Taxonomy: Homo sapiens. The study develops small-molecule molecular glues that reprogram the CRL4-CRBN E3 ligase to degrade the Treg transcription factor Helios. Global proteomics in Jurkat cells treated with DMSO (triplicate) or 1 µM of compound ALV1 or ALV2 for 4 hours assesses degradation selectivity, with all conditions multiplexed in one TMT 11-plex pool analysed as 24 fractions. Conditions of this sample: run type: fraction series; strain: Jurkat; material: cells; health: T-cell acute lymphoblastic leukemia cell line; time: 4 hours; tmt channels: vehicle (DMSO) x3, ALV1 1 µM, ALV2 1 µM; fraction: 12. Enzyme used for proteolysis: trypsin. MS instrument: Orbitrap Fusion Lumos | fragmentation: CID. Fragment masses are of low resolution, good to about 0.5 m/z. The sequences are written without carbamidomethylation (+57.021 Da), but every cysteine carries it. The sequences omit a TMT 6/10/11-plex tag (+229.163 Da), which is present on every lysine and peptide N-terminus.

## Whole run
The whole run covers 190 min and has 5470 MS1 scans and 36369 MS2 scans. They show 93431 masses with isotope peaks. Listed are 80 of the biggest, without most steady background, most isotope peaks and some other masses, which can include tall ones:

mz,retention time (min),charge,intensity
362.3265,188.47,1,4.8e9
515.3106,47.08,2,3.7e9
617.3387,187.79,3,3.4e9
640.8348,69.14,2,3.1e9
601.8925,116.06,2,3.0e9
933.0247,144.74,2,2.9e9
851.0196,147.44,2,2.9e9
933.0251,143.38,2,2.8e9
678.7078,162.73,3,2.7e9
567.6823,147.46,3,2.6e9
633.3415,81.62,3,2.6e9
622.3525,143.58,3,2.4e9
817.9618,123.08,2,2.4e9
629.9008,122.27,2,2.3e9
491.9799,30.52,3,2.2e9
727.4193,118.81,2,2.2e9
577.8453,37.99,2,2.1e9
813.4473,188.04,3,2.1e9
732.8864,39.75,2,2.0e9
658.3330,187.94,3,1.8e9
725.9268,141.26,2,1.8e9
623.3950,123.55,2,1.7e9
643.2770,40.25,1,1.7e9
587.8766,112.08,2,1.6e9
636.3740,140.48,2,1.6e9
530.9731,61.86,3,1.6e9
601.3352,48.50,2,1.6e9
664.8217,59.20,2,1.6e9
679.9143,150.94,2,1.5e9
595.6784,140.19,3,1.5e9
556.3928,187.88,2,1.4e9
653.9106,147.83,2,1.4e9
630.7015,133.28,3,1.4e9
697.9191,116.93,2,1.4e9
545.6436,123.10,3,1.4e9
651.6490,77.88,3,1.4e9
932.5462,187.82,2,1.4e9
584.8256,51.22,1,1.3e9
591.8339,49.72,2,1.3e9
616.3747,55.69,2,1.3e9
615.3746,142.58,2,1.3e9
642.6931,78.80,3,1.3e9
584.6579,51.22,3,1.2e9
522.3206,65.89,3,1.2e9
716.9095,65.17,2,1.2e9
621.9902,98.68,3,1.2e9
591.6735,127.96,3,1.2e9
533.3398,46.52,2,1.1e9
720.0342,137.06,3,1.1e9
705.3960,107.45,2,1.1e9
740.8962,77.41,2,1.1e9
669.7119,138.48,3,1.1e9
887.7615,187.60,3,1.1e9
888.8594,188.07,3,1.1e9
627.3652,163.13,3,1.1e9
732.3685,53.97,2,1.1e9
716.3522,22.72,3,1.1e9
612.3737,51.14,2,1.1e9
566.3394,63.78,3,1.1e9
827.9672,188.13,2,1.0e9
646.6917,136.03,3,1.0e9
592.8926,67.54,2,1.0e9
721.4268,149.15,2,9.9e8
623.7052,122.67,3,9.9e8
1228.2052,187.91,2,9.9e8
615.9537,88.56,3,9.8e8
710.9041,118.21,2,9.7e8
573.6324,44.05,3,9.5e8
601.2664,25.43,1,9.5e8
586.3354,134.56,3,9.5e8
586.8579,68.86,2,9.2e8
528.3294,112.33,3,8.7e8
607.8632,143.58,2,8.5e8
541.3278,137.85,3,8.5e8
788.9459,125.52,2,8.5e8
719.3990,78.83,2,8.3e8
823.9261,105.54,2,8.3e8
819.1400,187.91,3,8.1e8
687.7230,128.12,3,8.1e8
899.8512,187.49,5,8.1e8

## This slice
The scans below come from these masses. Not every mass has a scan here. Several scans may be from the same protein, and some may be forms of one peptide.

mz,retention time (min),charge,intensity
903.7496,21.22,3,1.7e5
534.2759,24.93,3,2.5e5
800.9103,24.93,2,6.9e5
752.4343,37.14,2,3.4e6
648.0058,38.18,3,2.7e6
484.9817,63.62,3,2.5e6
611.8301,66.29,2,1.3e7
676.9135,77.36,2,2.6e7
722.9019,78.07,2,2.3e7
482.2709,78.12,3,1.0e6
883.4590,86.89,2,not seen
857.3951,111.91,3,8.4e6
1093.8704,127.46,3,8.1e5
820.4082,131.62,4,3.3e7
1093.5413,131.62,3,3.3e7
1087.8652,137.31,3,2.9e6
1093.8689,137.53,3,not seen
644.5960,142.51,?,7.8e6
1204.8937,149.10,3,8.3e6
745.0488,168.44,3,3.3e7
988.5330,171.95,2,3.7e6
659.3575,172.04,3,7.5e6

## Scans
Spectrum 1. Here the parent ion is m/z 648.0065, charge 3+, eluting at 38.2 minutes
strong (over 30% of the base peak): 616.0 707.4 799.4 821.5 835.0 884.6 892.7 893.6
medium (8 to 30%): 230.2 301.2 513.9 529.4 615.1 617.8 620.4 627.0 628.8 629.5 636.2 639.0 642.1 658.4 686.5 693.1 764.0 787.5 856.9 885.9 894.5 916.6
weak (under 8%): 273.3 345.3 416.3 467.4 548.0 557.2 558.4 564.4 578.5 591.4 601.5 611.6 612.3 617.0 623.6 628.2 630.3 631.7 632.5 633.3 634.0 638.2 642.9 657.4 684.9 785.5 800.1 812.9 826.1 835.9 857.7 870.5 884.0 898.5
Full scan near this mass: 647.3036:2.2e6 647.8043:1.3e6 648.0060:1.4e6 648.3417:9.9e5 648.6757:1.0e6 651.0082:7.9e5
ID: APCAGPSREEELAAVR
Estimated confidence: 0.99
Other candidates: none
Source protein: Multiple myeloma tumor-associated protein 2 (MMTAG2, Q9BU76)
Assignments: 273.3 a(1), 301.2 b(1), 345.3 y(3), 416.3 y(4), 513.9 b(8)++, 529.4 y(5), 558.4 b(3), 578.5 b(9)++, 628.8 y(11)++, 642.1 p-H2O+++, 657.4 y(12)++, 658.4 y(6), 686.5 b(5), 693.1 y(13)++, 707.4 b(11)++, 764.0 b(12)++ or y(14)-H2O++, 787.5 y(7), 799.4 b(13)++, 821.5 y(15)++, 835.0 b(14)++, 870.5 b(7), 884.6 b(15)++, 916.6 y(8)

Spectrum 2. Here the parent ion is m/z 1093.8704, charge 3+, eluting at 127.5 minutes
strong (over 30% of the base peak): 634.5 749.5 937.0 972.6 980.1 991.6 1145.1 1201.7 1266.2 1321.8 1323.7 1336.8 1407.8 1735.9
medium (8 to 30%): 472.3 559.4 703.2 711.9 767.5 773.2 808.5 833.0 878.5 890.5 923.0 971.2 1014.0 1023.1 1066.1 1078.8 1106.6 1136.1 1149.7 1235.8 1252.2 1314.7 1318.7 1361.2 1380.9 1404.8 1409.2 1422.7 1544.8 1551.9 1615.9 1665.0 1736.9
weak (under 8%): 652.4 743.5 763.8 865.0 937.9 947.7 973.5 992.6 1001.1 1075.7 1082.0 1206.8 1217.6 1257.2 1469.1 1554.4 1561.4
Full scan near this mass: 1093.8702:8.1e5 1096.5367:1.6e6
ID: LESPSFTGTGDTEIAHATEDLEN(deam)NGSK
Estimated confidence: 0.90
Other candidates: LESPSFTGTGDTEIAHATEDLENN(deam)GSK 0.05
Source protein: RNA cytosine C(5)-methyltransferase NSUN2 (NSUN2, Q08J23)
Assignments (best match): 472.3 b(2), 559.4 b(3), 634.5 y(4), 711.9 b(12)++, 743.5 b(5), 749.5 y(5), 767.5 b(13)-H2O++, 773.2 y(12)++, 808.5 y(13)++, 833.0 b(14)++, 865.0 y(14)++, 878.5 y(6), 890.5 b(6), 937.0 b(16)++, 971.2 y(16)-H2O++, 972.6 b(17)++, 980.1 y(16)++, 991.6 y(7) or b(7), 1014.0 b(18)-H2O++, 1023.1 b(18)++, 1066.1 y(18)++, 1078.8 b(19)-H2O++, 1106.6 y(8), 1136.1 b(20)-H2O++ or y(20)-H2O++, 1145.1 y(20)++ or b(20)++, 1149.7 b(9), 1201.7 b(21)++, 1206.8 b(10), 1217.6 y(9)-H2O, 1235.8 y(9), 1257.2 b(22)-H2O++, 1266.2 b(22)++, 1314.7 b(23)-H2O++, 1318.7 y(10)-H2O, 1321.8 b(11), 1323.7 b(23)++, 1336.8 y(10), 1361.2 y(24)++, 1380.9 b(24)++, 1404.8 y(25)++ or b(12)-H2O, 1407.8 y(11), 1409.2 b(25)++, 1422.7 b(12), 1469.1 y(26)++, 1544.8 y(12), 1551.9 b(13), 1615.9 y(13), 1665.0 b(14), 1735.9 b(15), 1736.9 b(15) isotope

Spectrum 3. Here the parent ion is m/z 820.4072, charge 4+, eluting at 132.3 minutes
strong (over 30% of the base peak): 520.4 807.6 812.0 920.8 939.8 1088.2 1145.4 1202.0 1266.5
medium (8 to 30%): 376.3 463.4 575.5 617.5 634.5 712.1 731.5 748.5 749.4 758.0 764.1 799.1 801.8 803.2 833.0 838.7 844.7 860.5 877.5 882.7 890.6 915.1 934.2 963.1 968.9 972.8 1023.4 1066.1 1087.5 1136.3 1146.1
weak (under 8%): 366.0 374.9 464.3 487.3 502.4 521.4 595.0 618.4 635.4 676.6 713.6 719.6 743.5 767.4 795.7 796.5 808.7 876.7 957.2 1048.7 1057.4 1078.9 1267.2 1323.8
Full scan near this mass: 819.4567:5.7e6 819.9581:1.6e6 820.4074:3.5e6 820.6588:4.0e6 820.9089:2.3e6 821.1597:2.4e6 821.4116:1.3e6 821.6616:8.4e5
Compared with scan 2, the neutral mass is about 0.99 Da lighter. Shared peaks include that scan's b(6), b(12)++, b(14)++, b(17)++, b(18)++, b(21)++, b(22)++ and y(4).
ID: LESPSFTGTGDTEIAHATEDLENNGSK
Estimated confidence: 0.99
Other candidates: none
Source protein: RNA cytosine C(5)-methyltransferase NSUN2 (NSUN2, Q08J23)
Assignments: 374.9 y(5)++, 376.3 y(1), 463.4 y(2), 464.3 y(2) isotope, 502.4 y(3)-H2O, 520.4 y(3), 521.4 y(3) isotope, 575.5 b(9)++, 634.5 y(4), 635.4 y(4) isotope, 712.1 b(12)++, 731.5 y(5)-NH3, 743.5 b(5), 748.5 y(5), 749.4 y(5) isotope, 767.4 b(13)-H2O++, 799.1 y(13)-H2O++, 833.0 b(14)++, 860.5 y(6)-NH3, 877.5 y(6), 890.6 b(6), 972.8 b(17)++, 1023.4 b(18)++, 1048.7 b(8), 1087.5 b(19)++ or y(8)-H2O, 1136.3 b(20)-H2O++ or y(20)-NH3++, 1145.4 b(20)++, 1202.0 b(21)++, 1266.5 b(22)++

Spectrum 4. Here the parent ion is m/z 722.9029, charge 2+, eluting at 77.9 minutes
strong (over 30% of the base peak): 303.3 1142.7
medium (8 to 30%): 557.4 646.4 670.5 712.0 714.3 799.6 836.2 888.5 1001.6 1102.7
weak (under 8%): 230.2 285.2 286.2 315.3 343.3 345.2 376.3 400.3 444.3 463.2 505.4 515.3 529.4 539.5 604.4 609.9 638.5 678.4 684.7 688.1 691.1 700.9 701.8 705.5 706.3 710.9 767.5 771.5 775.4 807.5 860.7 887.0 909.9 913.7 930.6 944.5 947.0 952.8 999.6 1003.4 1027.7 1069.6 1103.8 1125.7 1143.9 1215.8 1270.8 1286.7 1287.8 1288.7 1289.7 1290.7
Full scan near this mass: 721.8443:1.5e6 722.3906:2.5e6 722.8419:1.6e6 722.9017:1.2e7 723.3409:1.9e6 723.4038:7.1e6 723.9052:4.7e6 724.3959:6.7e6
ID: ITLLENNDQR
Estimated confidence: 0.99
Other candidates: none
Source protein: TNF receptor-associated factor 5 (TRAF5, O00463)
Assignments: 285.2 y(2)-H2O, 286.2 y(2)-NH3, 303.3 y(2), 315.3 a(1), 343.3 b(1), 400.3 y(3)-H2O, 444.3 b(2), 515.3 y(4)-NH3, 529.4 a(3), 539.5 b(3)-H2O, 557.4 b(3), 646.4 y(5), 670.5 b(4), 714.3 p-H2O++, 775.4 y(6), 799.6 b(5), 888.5 y(7), 913.7 b(6), 1001.6 y(8), 1027.7 b(7), 1102.7 y(9), 1103.8 y(9) isotope, 1125.7 b(8)-NH3, 1142.7 b(8), 1143.9 b(8) isotope, 1270.8 b(9)

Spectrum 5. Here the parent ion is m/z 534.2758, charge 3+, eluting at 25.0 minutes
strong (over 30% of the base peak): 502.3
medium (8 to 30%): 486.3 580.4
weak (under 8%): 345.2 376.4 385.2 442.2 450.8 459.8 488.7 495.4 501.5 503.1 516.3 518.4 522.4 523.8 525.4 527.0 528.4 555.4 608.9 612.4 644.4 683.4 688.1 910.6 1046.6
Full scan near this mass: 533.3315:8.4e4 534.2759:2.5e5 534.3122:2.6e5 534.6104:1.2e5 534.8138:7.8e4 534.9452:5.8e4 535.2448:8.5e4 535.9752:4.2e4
ID: GVSSQETAGIGASAH
Estimated confidence: 0.90
Other candidates: none
Source protein: Nicotinamide phosphoribosyltransferase (NAMPT, P43490)
Assignments: 385.2 y(4), 442.2 y(5), 459.8 b(7)++, 486.3 b(8)-H2O++, 495.4 b(8)++, 523.8 b(9)++, 528.4 p-H2O+++, 555.4 y(6), 580.4 b(10)++, 612.4 y(7), 644.4 b(12)++, 683.4 y(8), 1046.6 b(9)

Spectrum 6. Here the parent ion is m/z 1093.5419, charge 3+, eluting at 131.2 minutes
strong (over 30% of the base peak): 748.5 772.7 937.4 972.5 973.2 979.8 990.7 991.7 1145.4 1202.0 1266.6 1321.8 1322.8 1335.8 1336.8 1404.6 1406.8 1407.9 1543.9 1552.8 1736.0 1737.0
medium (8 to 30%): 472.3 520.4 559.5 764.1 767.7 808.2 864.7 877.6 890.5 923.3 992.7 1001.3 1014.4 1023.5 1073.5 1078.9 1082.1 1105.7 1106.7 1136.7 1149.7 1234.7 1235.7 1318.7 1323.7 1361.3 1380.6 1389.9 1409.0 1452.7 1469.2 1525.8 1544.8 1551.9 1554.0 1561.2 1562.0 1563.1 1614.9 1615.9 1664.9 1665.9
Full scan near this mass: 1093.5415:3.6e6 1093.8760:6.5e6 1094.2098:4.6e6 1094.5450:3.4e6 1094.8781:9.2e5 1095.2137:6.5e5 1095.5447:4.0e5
Same neutral mass as scan 3, at another charge. Recurring here: that scan's b(17)++, b(18)++, b(20)++, b(21)++, b(22)++, y(3), y(5) and y(6).
ID: LESPSFTGTGDTEIAHATEDLENNGSK
Estimated confidence: 0.99
Other candidates: none
Source protein: RNA cytosine C(5)-methyltransferase NSUN2 (NSUN2, Q08J23)
Assignments: 472.3 b(2), 520.4 y(3), 559.5 b(3), 748.5 y(5), 767.7 b(13)-H2O++, 772.7 y(12)++, 808.2 y(13)++, 864.7 y(14)++, 877.6 y(6), 890.5 b(6), 937.4 b(16)++, 972.5 b(17)++, 979.8 y(16)++ or y(26)+++, 990.7 y(7), 1023.5 b(18)++, 1078.9 b(19)-H2O++, 1105.7 y(8), 1106.7 y(8) isotope, 1145.4 b(20)++, 1149.7 b(9), 1202.0 b(21)++, 1234.7 y(9), 1235.7 y(9) isotope, 1266.6 b(22)++, 1318.7 y(10)-NH3, 1321.8 b(11), 1322.8 b(11) isotope, 1335.8 y(10), 1336.8 y(10) isotope, 1380.6 b(24)++, 1389.9 y(11)-NH3, 1404.6 y(25)++, 1406.8 y(11), 1407.9 y(11) isotope, 1469.2 y(26)++, 1525.8 y(12)-H2O, 1543.9 y(12), 1544.8 y(12) isotope, 1551.9 b(13), 1552.8 b(13) isotope, 1614.9 y(13), 1615.9 y(13) isotope, 1664.9 b(14), 1665.9 b(14) isotope, 1736.0 b(15), 1737.0 b(15) isotope

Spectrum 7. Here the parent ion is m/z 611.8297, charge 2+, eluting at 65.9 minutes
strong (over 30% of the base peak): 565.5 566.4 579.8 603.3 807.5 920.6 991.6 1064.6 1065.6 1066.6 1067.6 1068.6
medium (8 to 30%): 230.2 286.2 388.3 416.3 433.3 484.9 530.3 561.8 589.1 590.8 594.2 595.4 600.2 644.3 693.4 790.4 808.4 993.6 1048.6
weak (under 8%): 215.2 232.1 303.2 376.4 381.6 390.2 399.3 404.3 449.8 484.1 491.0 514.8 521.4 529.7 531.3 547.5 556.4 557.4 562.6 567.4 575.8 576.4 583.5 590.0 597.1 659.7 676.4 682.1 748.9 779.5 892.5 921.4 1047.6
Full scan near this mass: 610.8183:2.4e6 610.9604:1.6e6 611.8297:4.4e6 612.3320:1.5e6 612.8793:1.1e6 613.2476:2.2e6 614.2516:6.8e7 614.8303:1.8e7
ID: WNNYIAGR
Estimated confidence: 0.99
Other candidates: none
Source protein: 52 kDa repressor of the inhibitor of the protein kinase (THAP12, O43422)
Assignments: 215.2 y(2)-NH3, 232.1 y(2), 286.2 y(3)-NH3, 303.2 y(3), 388.3 a(1), 399.3 y(4)-NH3, 404.3 y(7)++, 416.3 b(1) or y(4), 530.3 b(2), 531.3 b(2) isotope, 603.3 p-H2O++, 644.3 b(3), 676.4 y(6)-NH3, 693.4 y(6), 779.5 a(4), 790.4 b(4)-NH3 or y(7)-NH3, 807.5 y(7), 808.4 y(7) isotope, 892.5 a(5), 920.6 b(5), 921.4 b(5) isotope, 991.6 b(6), 1048.6 b(7)

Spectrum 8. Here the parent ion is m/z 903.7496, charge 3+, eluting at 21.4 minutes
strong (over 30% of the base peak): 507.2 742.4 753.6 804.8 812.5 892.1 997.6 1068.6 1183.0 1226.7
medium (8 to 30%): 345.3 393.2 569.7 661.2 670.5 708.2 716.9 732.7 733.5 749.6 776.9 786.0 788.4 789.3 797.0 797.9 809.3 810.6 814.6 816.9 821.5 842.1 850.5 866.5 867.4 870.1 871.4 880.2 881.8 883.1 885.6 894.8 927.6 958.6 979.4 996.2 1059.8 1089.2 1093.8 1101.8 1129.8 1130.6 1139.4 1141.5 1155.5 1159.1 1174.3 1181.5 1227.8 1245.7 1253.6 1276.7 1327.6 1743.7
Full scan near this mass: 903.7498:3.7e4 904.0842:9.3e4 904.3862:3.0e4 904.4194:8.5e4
ID: N(deam)GLGNQLSSGSHTSAASQCDSASSR
Estimated confidence: 0.95
Other candidates: none
Source protein: Threonylcarbamoyladenosine tRNA methylthiotransferase (CDKAL1, Q5VV42)
Assignments: 345.3 b(1), 507.2 y(5), 732.7 y(22)+++ or y(14)++, 742.4 b(13)++, 786.0 b(14)++, 804.8 y(16)++, 812.5 b(15)-H2O++, 814.6 b(6), 821.5 b(15)++, 883.1 y(18)-H2O++, 892.1 y(18)++, 927.6 b(7), 997.6 y(9), 1068.6 y(10), 1089.2 y(22)-H2O++, 1101.8 b(9), 1139.4 y(11), 1174.3 y(24)-H2O++, 1181.5 b(22)++, 1183.0 y(24)++, 1226.7 y(12), 1227.8 y(12) isotope, 1245.7 b(11), 1327.6 y(13)

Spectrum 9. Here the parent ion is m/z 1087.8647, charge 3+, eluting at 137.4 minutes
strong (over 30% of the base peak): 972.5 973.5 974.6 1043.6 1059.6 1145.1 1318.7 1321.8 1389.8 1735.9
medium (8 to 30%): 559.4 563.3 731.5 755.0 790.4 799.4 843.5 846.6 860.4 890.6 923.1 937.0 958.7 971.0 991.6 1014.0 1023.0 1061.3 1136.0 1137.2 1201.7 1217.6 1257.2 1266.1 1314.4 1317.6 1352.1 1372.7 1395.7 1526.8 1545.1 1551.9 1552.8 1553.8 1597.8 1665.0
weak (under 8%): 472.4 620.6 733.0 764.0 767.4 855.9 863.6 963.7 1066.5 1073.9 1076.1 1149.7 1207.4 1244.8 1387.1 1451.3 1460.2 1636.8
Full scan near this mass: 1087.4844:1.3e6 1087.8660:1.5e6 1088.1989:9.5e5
ID: LESPSFTGTGDTEIAHATEDLEN(-nh3)NGSK
Estimated confidence: 0.45
Other candidates: LESPSFTGTGDTEIAHATEDLENN(-nh3)GSK 0.30
Source protein: RNA cytosine C(5)-methyltransferase NSUN2 (NSUN2, Q08J23), if the peptide is right
Assignments (best match): 472.4 b(2), 559.4 b(3), 731.5 y(5), 764.0 y(12)++, 767.4 b(13)-H2O++, 799.4 y(13)++, 843.5 y(6)-NH3, 855.9 y(14)++, 860.4 y(6), 890.6 b(6), 937.0 b(16)++, 971.0 y(16)++, 972.5 b(17)++, 973.5 y(7), 991.6 b(7), 1014.0 b(18)-H2O++, 1023.0 b(18)++, 1136.0 y(20)++ or b(20)-H2O++, 1145.1 b(20)++, 1149.7 b(9), 1201.7 b(21)++, 1217.6 y(9), 1257.2 b(22)-H2O++, 1266.1 b(22)++, 1318.7 y(10), 1321.8 b(11), 1352.1 y(24)++, 1372.7 y(11)-NH3, 1389.8 y(11), 1395.7 y(25)++, 1451.3 y(26)-H2O++, 1460.2 y(26)++, 1526.8 y(12), 1551.9 b(13), 1552.8 b(13) isotope, 1597.8 y(13), 1665.0 b(14), 1735.9 b(15)

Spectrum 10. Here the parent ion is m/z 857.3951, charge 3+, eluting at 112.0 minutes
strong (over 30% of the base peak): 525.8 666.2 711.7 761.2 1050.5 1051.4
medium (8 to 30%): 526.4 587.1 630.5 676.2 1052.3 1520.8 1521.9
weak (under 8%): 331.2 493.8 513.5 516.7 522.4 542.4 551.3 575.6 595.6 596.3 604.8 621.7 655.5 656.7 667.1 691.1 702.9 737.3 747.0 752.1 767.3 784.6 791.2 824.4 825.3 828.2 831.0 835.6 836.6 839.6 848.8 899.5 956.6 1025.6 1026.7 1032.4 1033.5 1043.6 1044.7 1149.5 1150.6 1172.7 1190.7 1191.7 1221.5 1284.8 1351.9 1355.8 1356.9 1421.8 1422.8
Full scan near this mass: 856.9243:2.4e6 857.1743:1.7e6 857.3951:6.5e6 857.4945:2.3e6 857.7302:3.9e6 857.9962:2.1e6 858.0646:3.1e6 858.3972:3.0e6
ID: ALQLEDGSFCAVPEGSENDM(ox)R
Estimated confidence: 0.99
Other candidates: none
Source protein: Geranylgeranyl transferase type-1 subunit beta (PGGT1B, P53609)
Assignments: 525.8 y(9)++, 542.4 b(3), 551.3 y(4), 587.1 b(9)-H2O++, 655.5 b(4), 676.2 b(10)++, 691.1 y(12)++, 711.7 b(11)++, 761.2 b(12)++, 767.3 y(6), 784.6 b(5), 824.4 y(7), 836.6 y(15)++, 899.5 b(6), 956.6 b(7), 1025.6 b(8)-H2O, 1026.7 b(8)-H2O isotope, 1032.4 y(9)-H2O, 1033.5 y(9)-NH3, 1043.6 b(8), 1044.7 b(8) isotope, 1050.5 y(9), 1051.4 y(9) isotope, 1149.5 y(10), 1172.7 b(9)-H2O, 1190.7 b(9), 1191.7 b(9) isotope, 1421.8 b(11), 1422.8 b(11) isotope, 1520.8 b(12)

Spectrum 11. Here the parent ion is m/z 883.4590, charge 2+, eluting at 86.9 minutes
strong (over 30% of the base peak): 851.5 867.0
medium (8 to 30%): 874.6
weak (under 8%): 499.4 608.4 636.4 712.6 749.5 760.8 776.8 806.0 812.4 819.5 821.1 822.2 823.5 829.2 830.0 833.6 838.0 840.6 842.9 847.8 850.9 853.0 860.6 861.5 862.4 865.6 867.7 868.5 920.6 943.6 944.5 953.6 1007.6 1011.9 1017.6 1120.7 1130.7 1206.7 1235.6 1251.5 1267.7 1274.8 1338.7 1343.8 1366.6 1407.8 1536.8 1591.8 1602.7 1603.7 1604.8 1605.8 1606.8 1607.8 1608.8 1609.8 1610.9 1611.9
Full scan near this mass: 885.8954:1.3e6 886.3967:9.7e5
ID: ENYLGNSLM(ox)APVGR
Estimated confidence: 0.90
Other candidates: none
Source protein: Multiple myeloma tumor-associated protein 2 (MMTAG2, Q9BU76)
Assignments: 749.5 b(4), 874.6 p-H2O++, 1017.6 y(10)

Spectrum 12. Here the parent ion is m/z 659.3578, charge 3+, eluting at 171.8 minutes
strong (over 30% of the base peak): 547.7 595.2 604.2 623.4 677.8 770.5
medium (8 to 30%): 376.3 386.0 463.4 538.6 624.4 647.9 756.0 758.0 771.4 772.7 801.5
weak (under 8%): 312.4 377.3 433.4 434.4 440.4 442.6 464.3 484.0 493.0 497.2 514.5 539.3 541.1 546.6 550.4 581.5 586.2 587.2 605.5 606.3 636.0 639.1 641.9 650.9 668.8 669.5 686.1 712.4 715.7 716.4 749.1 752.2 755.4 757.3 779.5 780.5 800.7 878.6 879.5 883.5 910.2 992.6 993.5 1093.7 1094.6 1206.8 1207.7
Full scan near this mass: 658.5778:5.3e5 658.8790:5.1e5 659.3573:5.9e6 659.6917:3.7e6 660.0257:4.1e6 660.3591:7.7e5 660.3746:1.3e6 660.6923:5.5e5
ID: FETTAVNTLFCSK
Estimated confidence: 0.99
Other candidates: none
Source protein: 52 kDa repressor of the inhibitor of the protein kinase (THAP12, O43422)
Assignments: 312.4 y(3)++, 376.3 y(1), 386.0 y(4)++, 463.4 y(2), 464.3 y(2) isotope, 493.0 y(6)++, 538.6 b(8)-H2O++, 547.7 b(8)++, 595.2 b(9)-H2O++, 604.2 b(9)++, 623.4 y(3), 624.4 y(3) isotope, 677.8 b(10)++, 770.5 y(4), 779.5 b(5), 878.6 b(6), 883.5 y(5), 992.6 b(7), 1093.7 b(8), 1206.8 b(9)

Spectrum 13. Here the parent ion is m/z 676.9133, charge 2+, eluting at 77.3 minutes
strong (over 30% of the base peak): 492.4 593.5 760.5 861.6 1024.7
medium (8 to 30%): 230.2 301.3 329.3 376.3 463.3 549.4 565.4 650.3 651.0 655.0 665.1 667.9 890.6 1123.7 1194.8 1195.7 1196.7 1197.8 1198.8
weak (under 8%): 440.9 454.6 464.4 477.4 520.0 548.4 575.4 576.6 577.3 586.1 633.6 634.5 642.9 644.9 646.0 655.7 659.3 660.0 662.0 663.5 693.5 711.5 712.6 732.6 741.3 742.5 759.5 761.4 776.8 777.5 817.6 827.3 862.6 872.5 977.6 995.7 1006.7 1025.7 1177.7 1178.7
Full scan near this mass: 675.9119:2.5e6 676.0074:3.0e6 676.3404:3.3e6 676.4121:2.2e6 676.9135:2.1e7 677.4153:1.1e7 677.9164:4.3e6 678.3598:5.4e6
ID: VYTPSISK
Estimated confidence: 0.99
Other candidates: none
Source protein: Threonylcarbamoyladenosine tRNA methylthiotransferase (CDKAL1, Q5VV42)
Assignments: 301.3 a(1), 329.3 b(1), 376.3 y(1), 463.3 y(2), 492.4 b(2), 565.4 a(3), 575.4 b(3)-H2O, 576.6 y(3), 593.5 b(3), 663.5 y(4), 667.9 p-H2O++, 759.5 b(5)-H2O, 760.5 y(5), 761.4 y(5) isotope, 777.5 b(5), 861.6 y(6), 872.5 b(6)-H2O, 890.6 b(6), 977.6 b(7), 1006.7 y(7)-H2O, 1024.7 y(7), 1025.7 y(7) isotope

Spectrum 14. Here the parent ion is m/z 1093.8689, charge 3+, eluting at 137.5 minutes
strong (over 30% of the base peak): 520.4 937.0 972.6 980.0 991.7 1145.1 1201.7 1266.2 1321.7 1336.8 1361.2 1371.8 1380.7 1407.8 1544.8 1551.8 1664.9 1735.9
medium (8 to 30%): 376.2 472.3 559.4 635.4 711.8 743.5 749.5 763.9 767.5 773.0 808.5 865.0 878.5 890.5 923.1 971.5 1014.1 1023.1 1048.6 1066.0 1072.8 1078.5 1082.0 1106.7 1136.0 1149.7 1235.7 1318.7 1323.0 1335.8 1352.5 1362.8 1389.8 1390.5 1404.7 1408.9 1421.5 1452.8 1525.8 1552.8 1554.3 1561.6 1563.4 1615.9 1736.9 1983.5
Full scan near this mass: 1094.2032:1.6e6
The same precursor as scan 2, but 10 min later. A modification may sit on another residue here, which would move the fragments between the two sites. Recurring here: scan 2's y(11), y(12), y(12)++, y(13), y(13)++, y(14)++, y(18)++ and y(24)++.
ID: LESPSFTGTGDTEIAHATEDLENN(deam)GSK
Estimated confidence: 0.99
Other candidates: none
Source protein: RNA cytosine C(5)-methyltransferase NSUN2 (NSUN2, Q08J23)
Assignments: 376.2 y(1), 472.3 b(2), 520.4 y(3), 559.4 b(3), 635.4 y(4), 743.5 b(5), 749.5 y(5), 763.9 y(20)+++ or y(12)-H2O++, 767.5 b(13)-H2O++, 773.0 y(12)++, 808.5 y(13)++, 865.0 y(14)++, 878.5 y(6), 890.5 b(6), 937.0 b(16)++, 972.6 b(17)++, 980.0 y(16)++ or y(26)+++, 991.7 y(7) or b(7), 1014.1 b(18)-H2O++, 1023.1 b(18)++, 1048.6 b(8), 1066.0 y(18)++, 1106.7 y(8), 1145.1 y(20)++ or b(20)++, 1149.7 b(9), 1201.7 b(21)++, 1235.7 y(9), 1266.2 b(22)++, 1318.7 y(10)-H2O, 1321.7 b(11), 1336.8 y(10), 1361.2 y(24)++, 1371.8 b(24)-H2O++, 1380.7 b(24)++, 1389.8 y(11)-H2O, 1404.7 y(25)++ or b(12)-H2O, 1407.8 y(11), 1408.9 y(11) isotope, 1452.8 b(26)++, 1544.8 y(12), 1551.8 b(13), 1552.8 b(13) isotope, 1615.9 y(13), 1664.9 b(14), 1735.9 b(15), 1736.9 b(15) isotope

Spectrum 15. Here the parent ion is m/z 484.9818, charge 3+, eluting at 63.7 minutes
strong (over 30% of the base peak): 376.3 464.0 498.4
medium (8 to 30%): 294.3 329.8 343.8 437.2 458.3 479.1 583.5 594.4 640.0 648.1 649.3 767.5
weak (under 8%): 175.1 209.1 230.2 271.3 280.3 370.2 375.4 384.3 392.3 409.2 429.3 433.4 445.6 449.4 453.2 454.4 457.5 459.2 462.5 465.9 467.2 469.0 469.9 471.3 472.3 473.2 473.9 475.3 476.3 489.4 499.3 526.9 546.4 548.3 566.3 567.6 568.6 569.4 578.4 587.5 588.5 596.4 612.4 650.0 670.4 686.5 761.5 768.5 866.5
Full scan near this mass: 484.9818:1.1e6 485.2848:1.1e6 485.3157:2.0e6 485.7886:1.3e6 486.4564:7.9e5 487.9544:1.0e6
ID: KVPPDGLLR
Estimated confidence: 0.99
Other candidates: none
Source protein: Lysine-specific demethylase 2B (KDM2B, Q8NHM5)
Assignments: 175.1 y(1), 294.3 b(1)++, 343.8 b(2)++, 458.3 y(4), 459.2 y(4) isotope, 479.1 p-H2O+++, 498.4 b(5)++, 526.9 b(6)++, 583.5 b(7)++, 587.5 b(1), 588.5 b(1) isotope, 640.0 b(8)++, 670.4 y(6), 686.5 b(2), 767.5 y(7), 768.5 y(7) isotope

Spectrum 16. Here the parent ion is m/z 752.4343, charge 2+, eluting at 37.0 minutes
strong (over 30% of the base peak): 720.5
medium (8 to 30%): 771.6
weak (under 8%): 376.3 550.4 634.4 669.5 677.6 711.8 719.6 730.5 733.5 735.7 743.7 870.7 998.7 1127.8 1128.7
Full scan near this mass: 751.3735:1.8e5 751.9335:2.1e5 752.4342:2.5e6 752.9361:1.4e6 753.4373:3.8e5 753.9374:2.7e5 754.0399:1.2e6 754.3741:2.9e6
ID: M(ox)EQVPAQVK
Estimated confidence: 0.90
Other candidates: none
Source protein: Threonylcarbamoyladenosine tRNA methylthiotransferase (CDKAL1, Q5VV42)
Assignments: 376.3 y(1), 634.4 b(3), 733.5 b(4), 771.6 y(5), 1128.7 b(8)

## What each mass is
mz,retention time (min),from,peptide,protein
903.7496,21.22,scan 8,N(deam)GLGNQLSSGSHTSAASQCDSASSR,CDKAL1
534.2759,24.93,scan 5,GVSSQETAGIGASAH,NAMPT
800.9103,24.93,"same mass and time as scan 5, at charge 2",GVSSQETAGIGASAH,NAMPT
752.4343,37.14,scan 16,M(ox)EQVPAQVK,CDKAL1
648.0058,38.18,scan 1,APCAGPSREEELAAVR,MMTAG2
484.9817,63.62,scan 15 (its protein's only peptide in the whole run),KVPPDGLLR,KDM2B (rests on one peptide)
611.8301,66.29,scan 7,WNNYIAGR,THAP12
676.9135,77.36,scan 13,VYTPSISK,CDKAL1
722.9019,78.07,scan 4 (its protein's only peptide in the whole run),ITLLENNDQR,TRAF5 (rests on one peptide)
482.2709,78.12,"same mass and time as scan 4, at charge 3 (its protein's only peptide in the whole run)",ITLLENNDQR,TRAF5 (rests on one peptide)
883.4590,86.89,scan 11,ENYLGNSLM(ox)APVGR,MMTAG2
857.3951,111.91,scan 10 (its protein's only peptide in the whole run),ALQLEDGSFCAVPEGSENDM(ox)R,PGGT1B (rests on one peptide)
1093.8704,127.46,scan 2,LESPSFTGTGDTEIAHATEDLEN(deam)NGSK (site uncertain),NSUN2
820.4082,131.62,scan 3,LESPSFTGTGDTEIAHATEDLENNGSK,NSUN2
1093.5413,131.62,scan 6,LESPSFTGTGDTEIAHATEDLENNGSK,NSUN2
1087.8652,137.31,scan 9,LESPSFTGTGDTEIAHATEDLEN(-nh3)NGSK (only a guess),"NSUN2, if the peptide is right"
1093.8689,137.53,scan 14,LESPSFTGTGDTEIAHATEDLENN(deam)GSK,NSUN2
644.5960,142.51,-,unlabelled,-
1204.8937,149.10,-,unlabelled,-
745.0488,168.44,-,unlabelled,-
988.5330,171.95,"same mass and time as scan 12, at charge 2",FETTAVNTLFCSK,THAP12
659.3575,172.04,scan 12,FETTAVNTLFCSK,THAP12

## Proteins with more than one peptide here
- Scans 1 and 11: 2 peptides of Multiple myeloma tumor-associated protein 2 (MMTAG2, Q9BU76). These scans cover residues 28-41 and 56-71 of its 263 residues.
- Scans 7 and 12: 2 peptides of 52 kDa repressor of the inhibitor of the protein kinase (THAP12, O43422). These scans cover residues 220-232 and 459-466 of its 761 residues.
- Scans 8, 13 and 16: 3 peptides of Threonylcarbamoyladenosine tRNA methylthiotransferase (CDKAL1, Q5VV42). These scans cover residues 405-413, 497-504 and 520-544 of its 579 residues.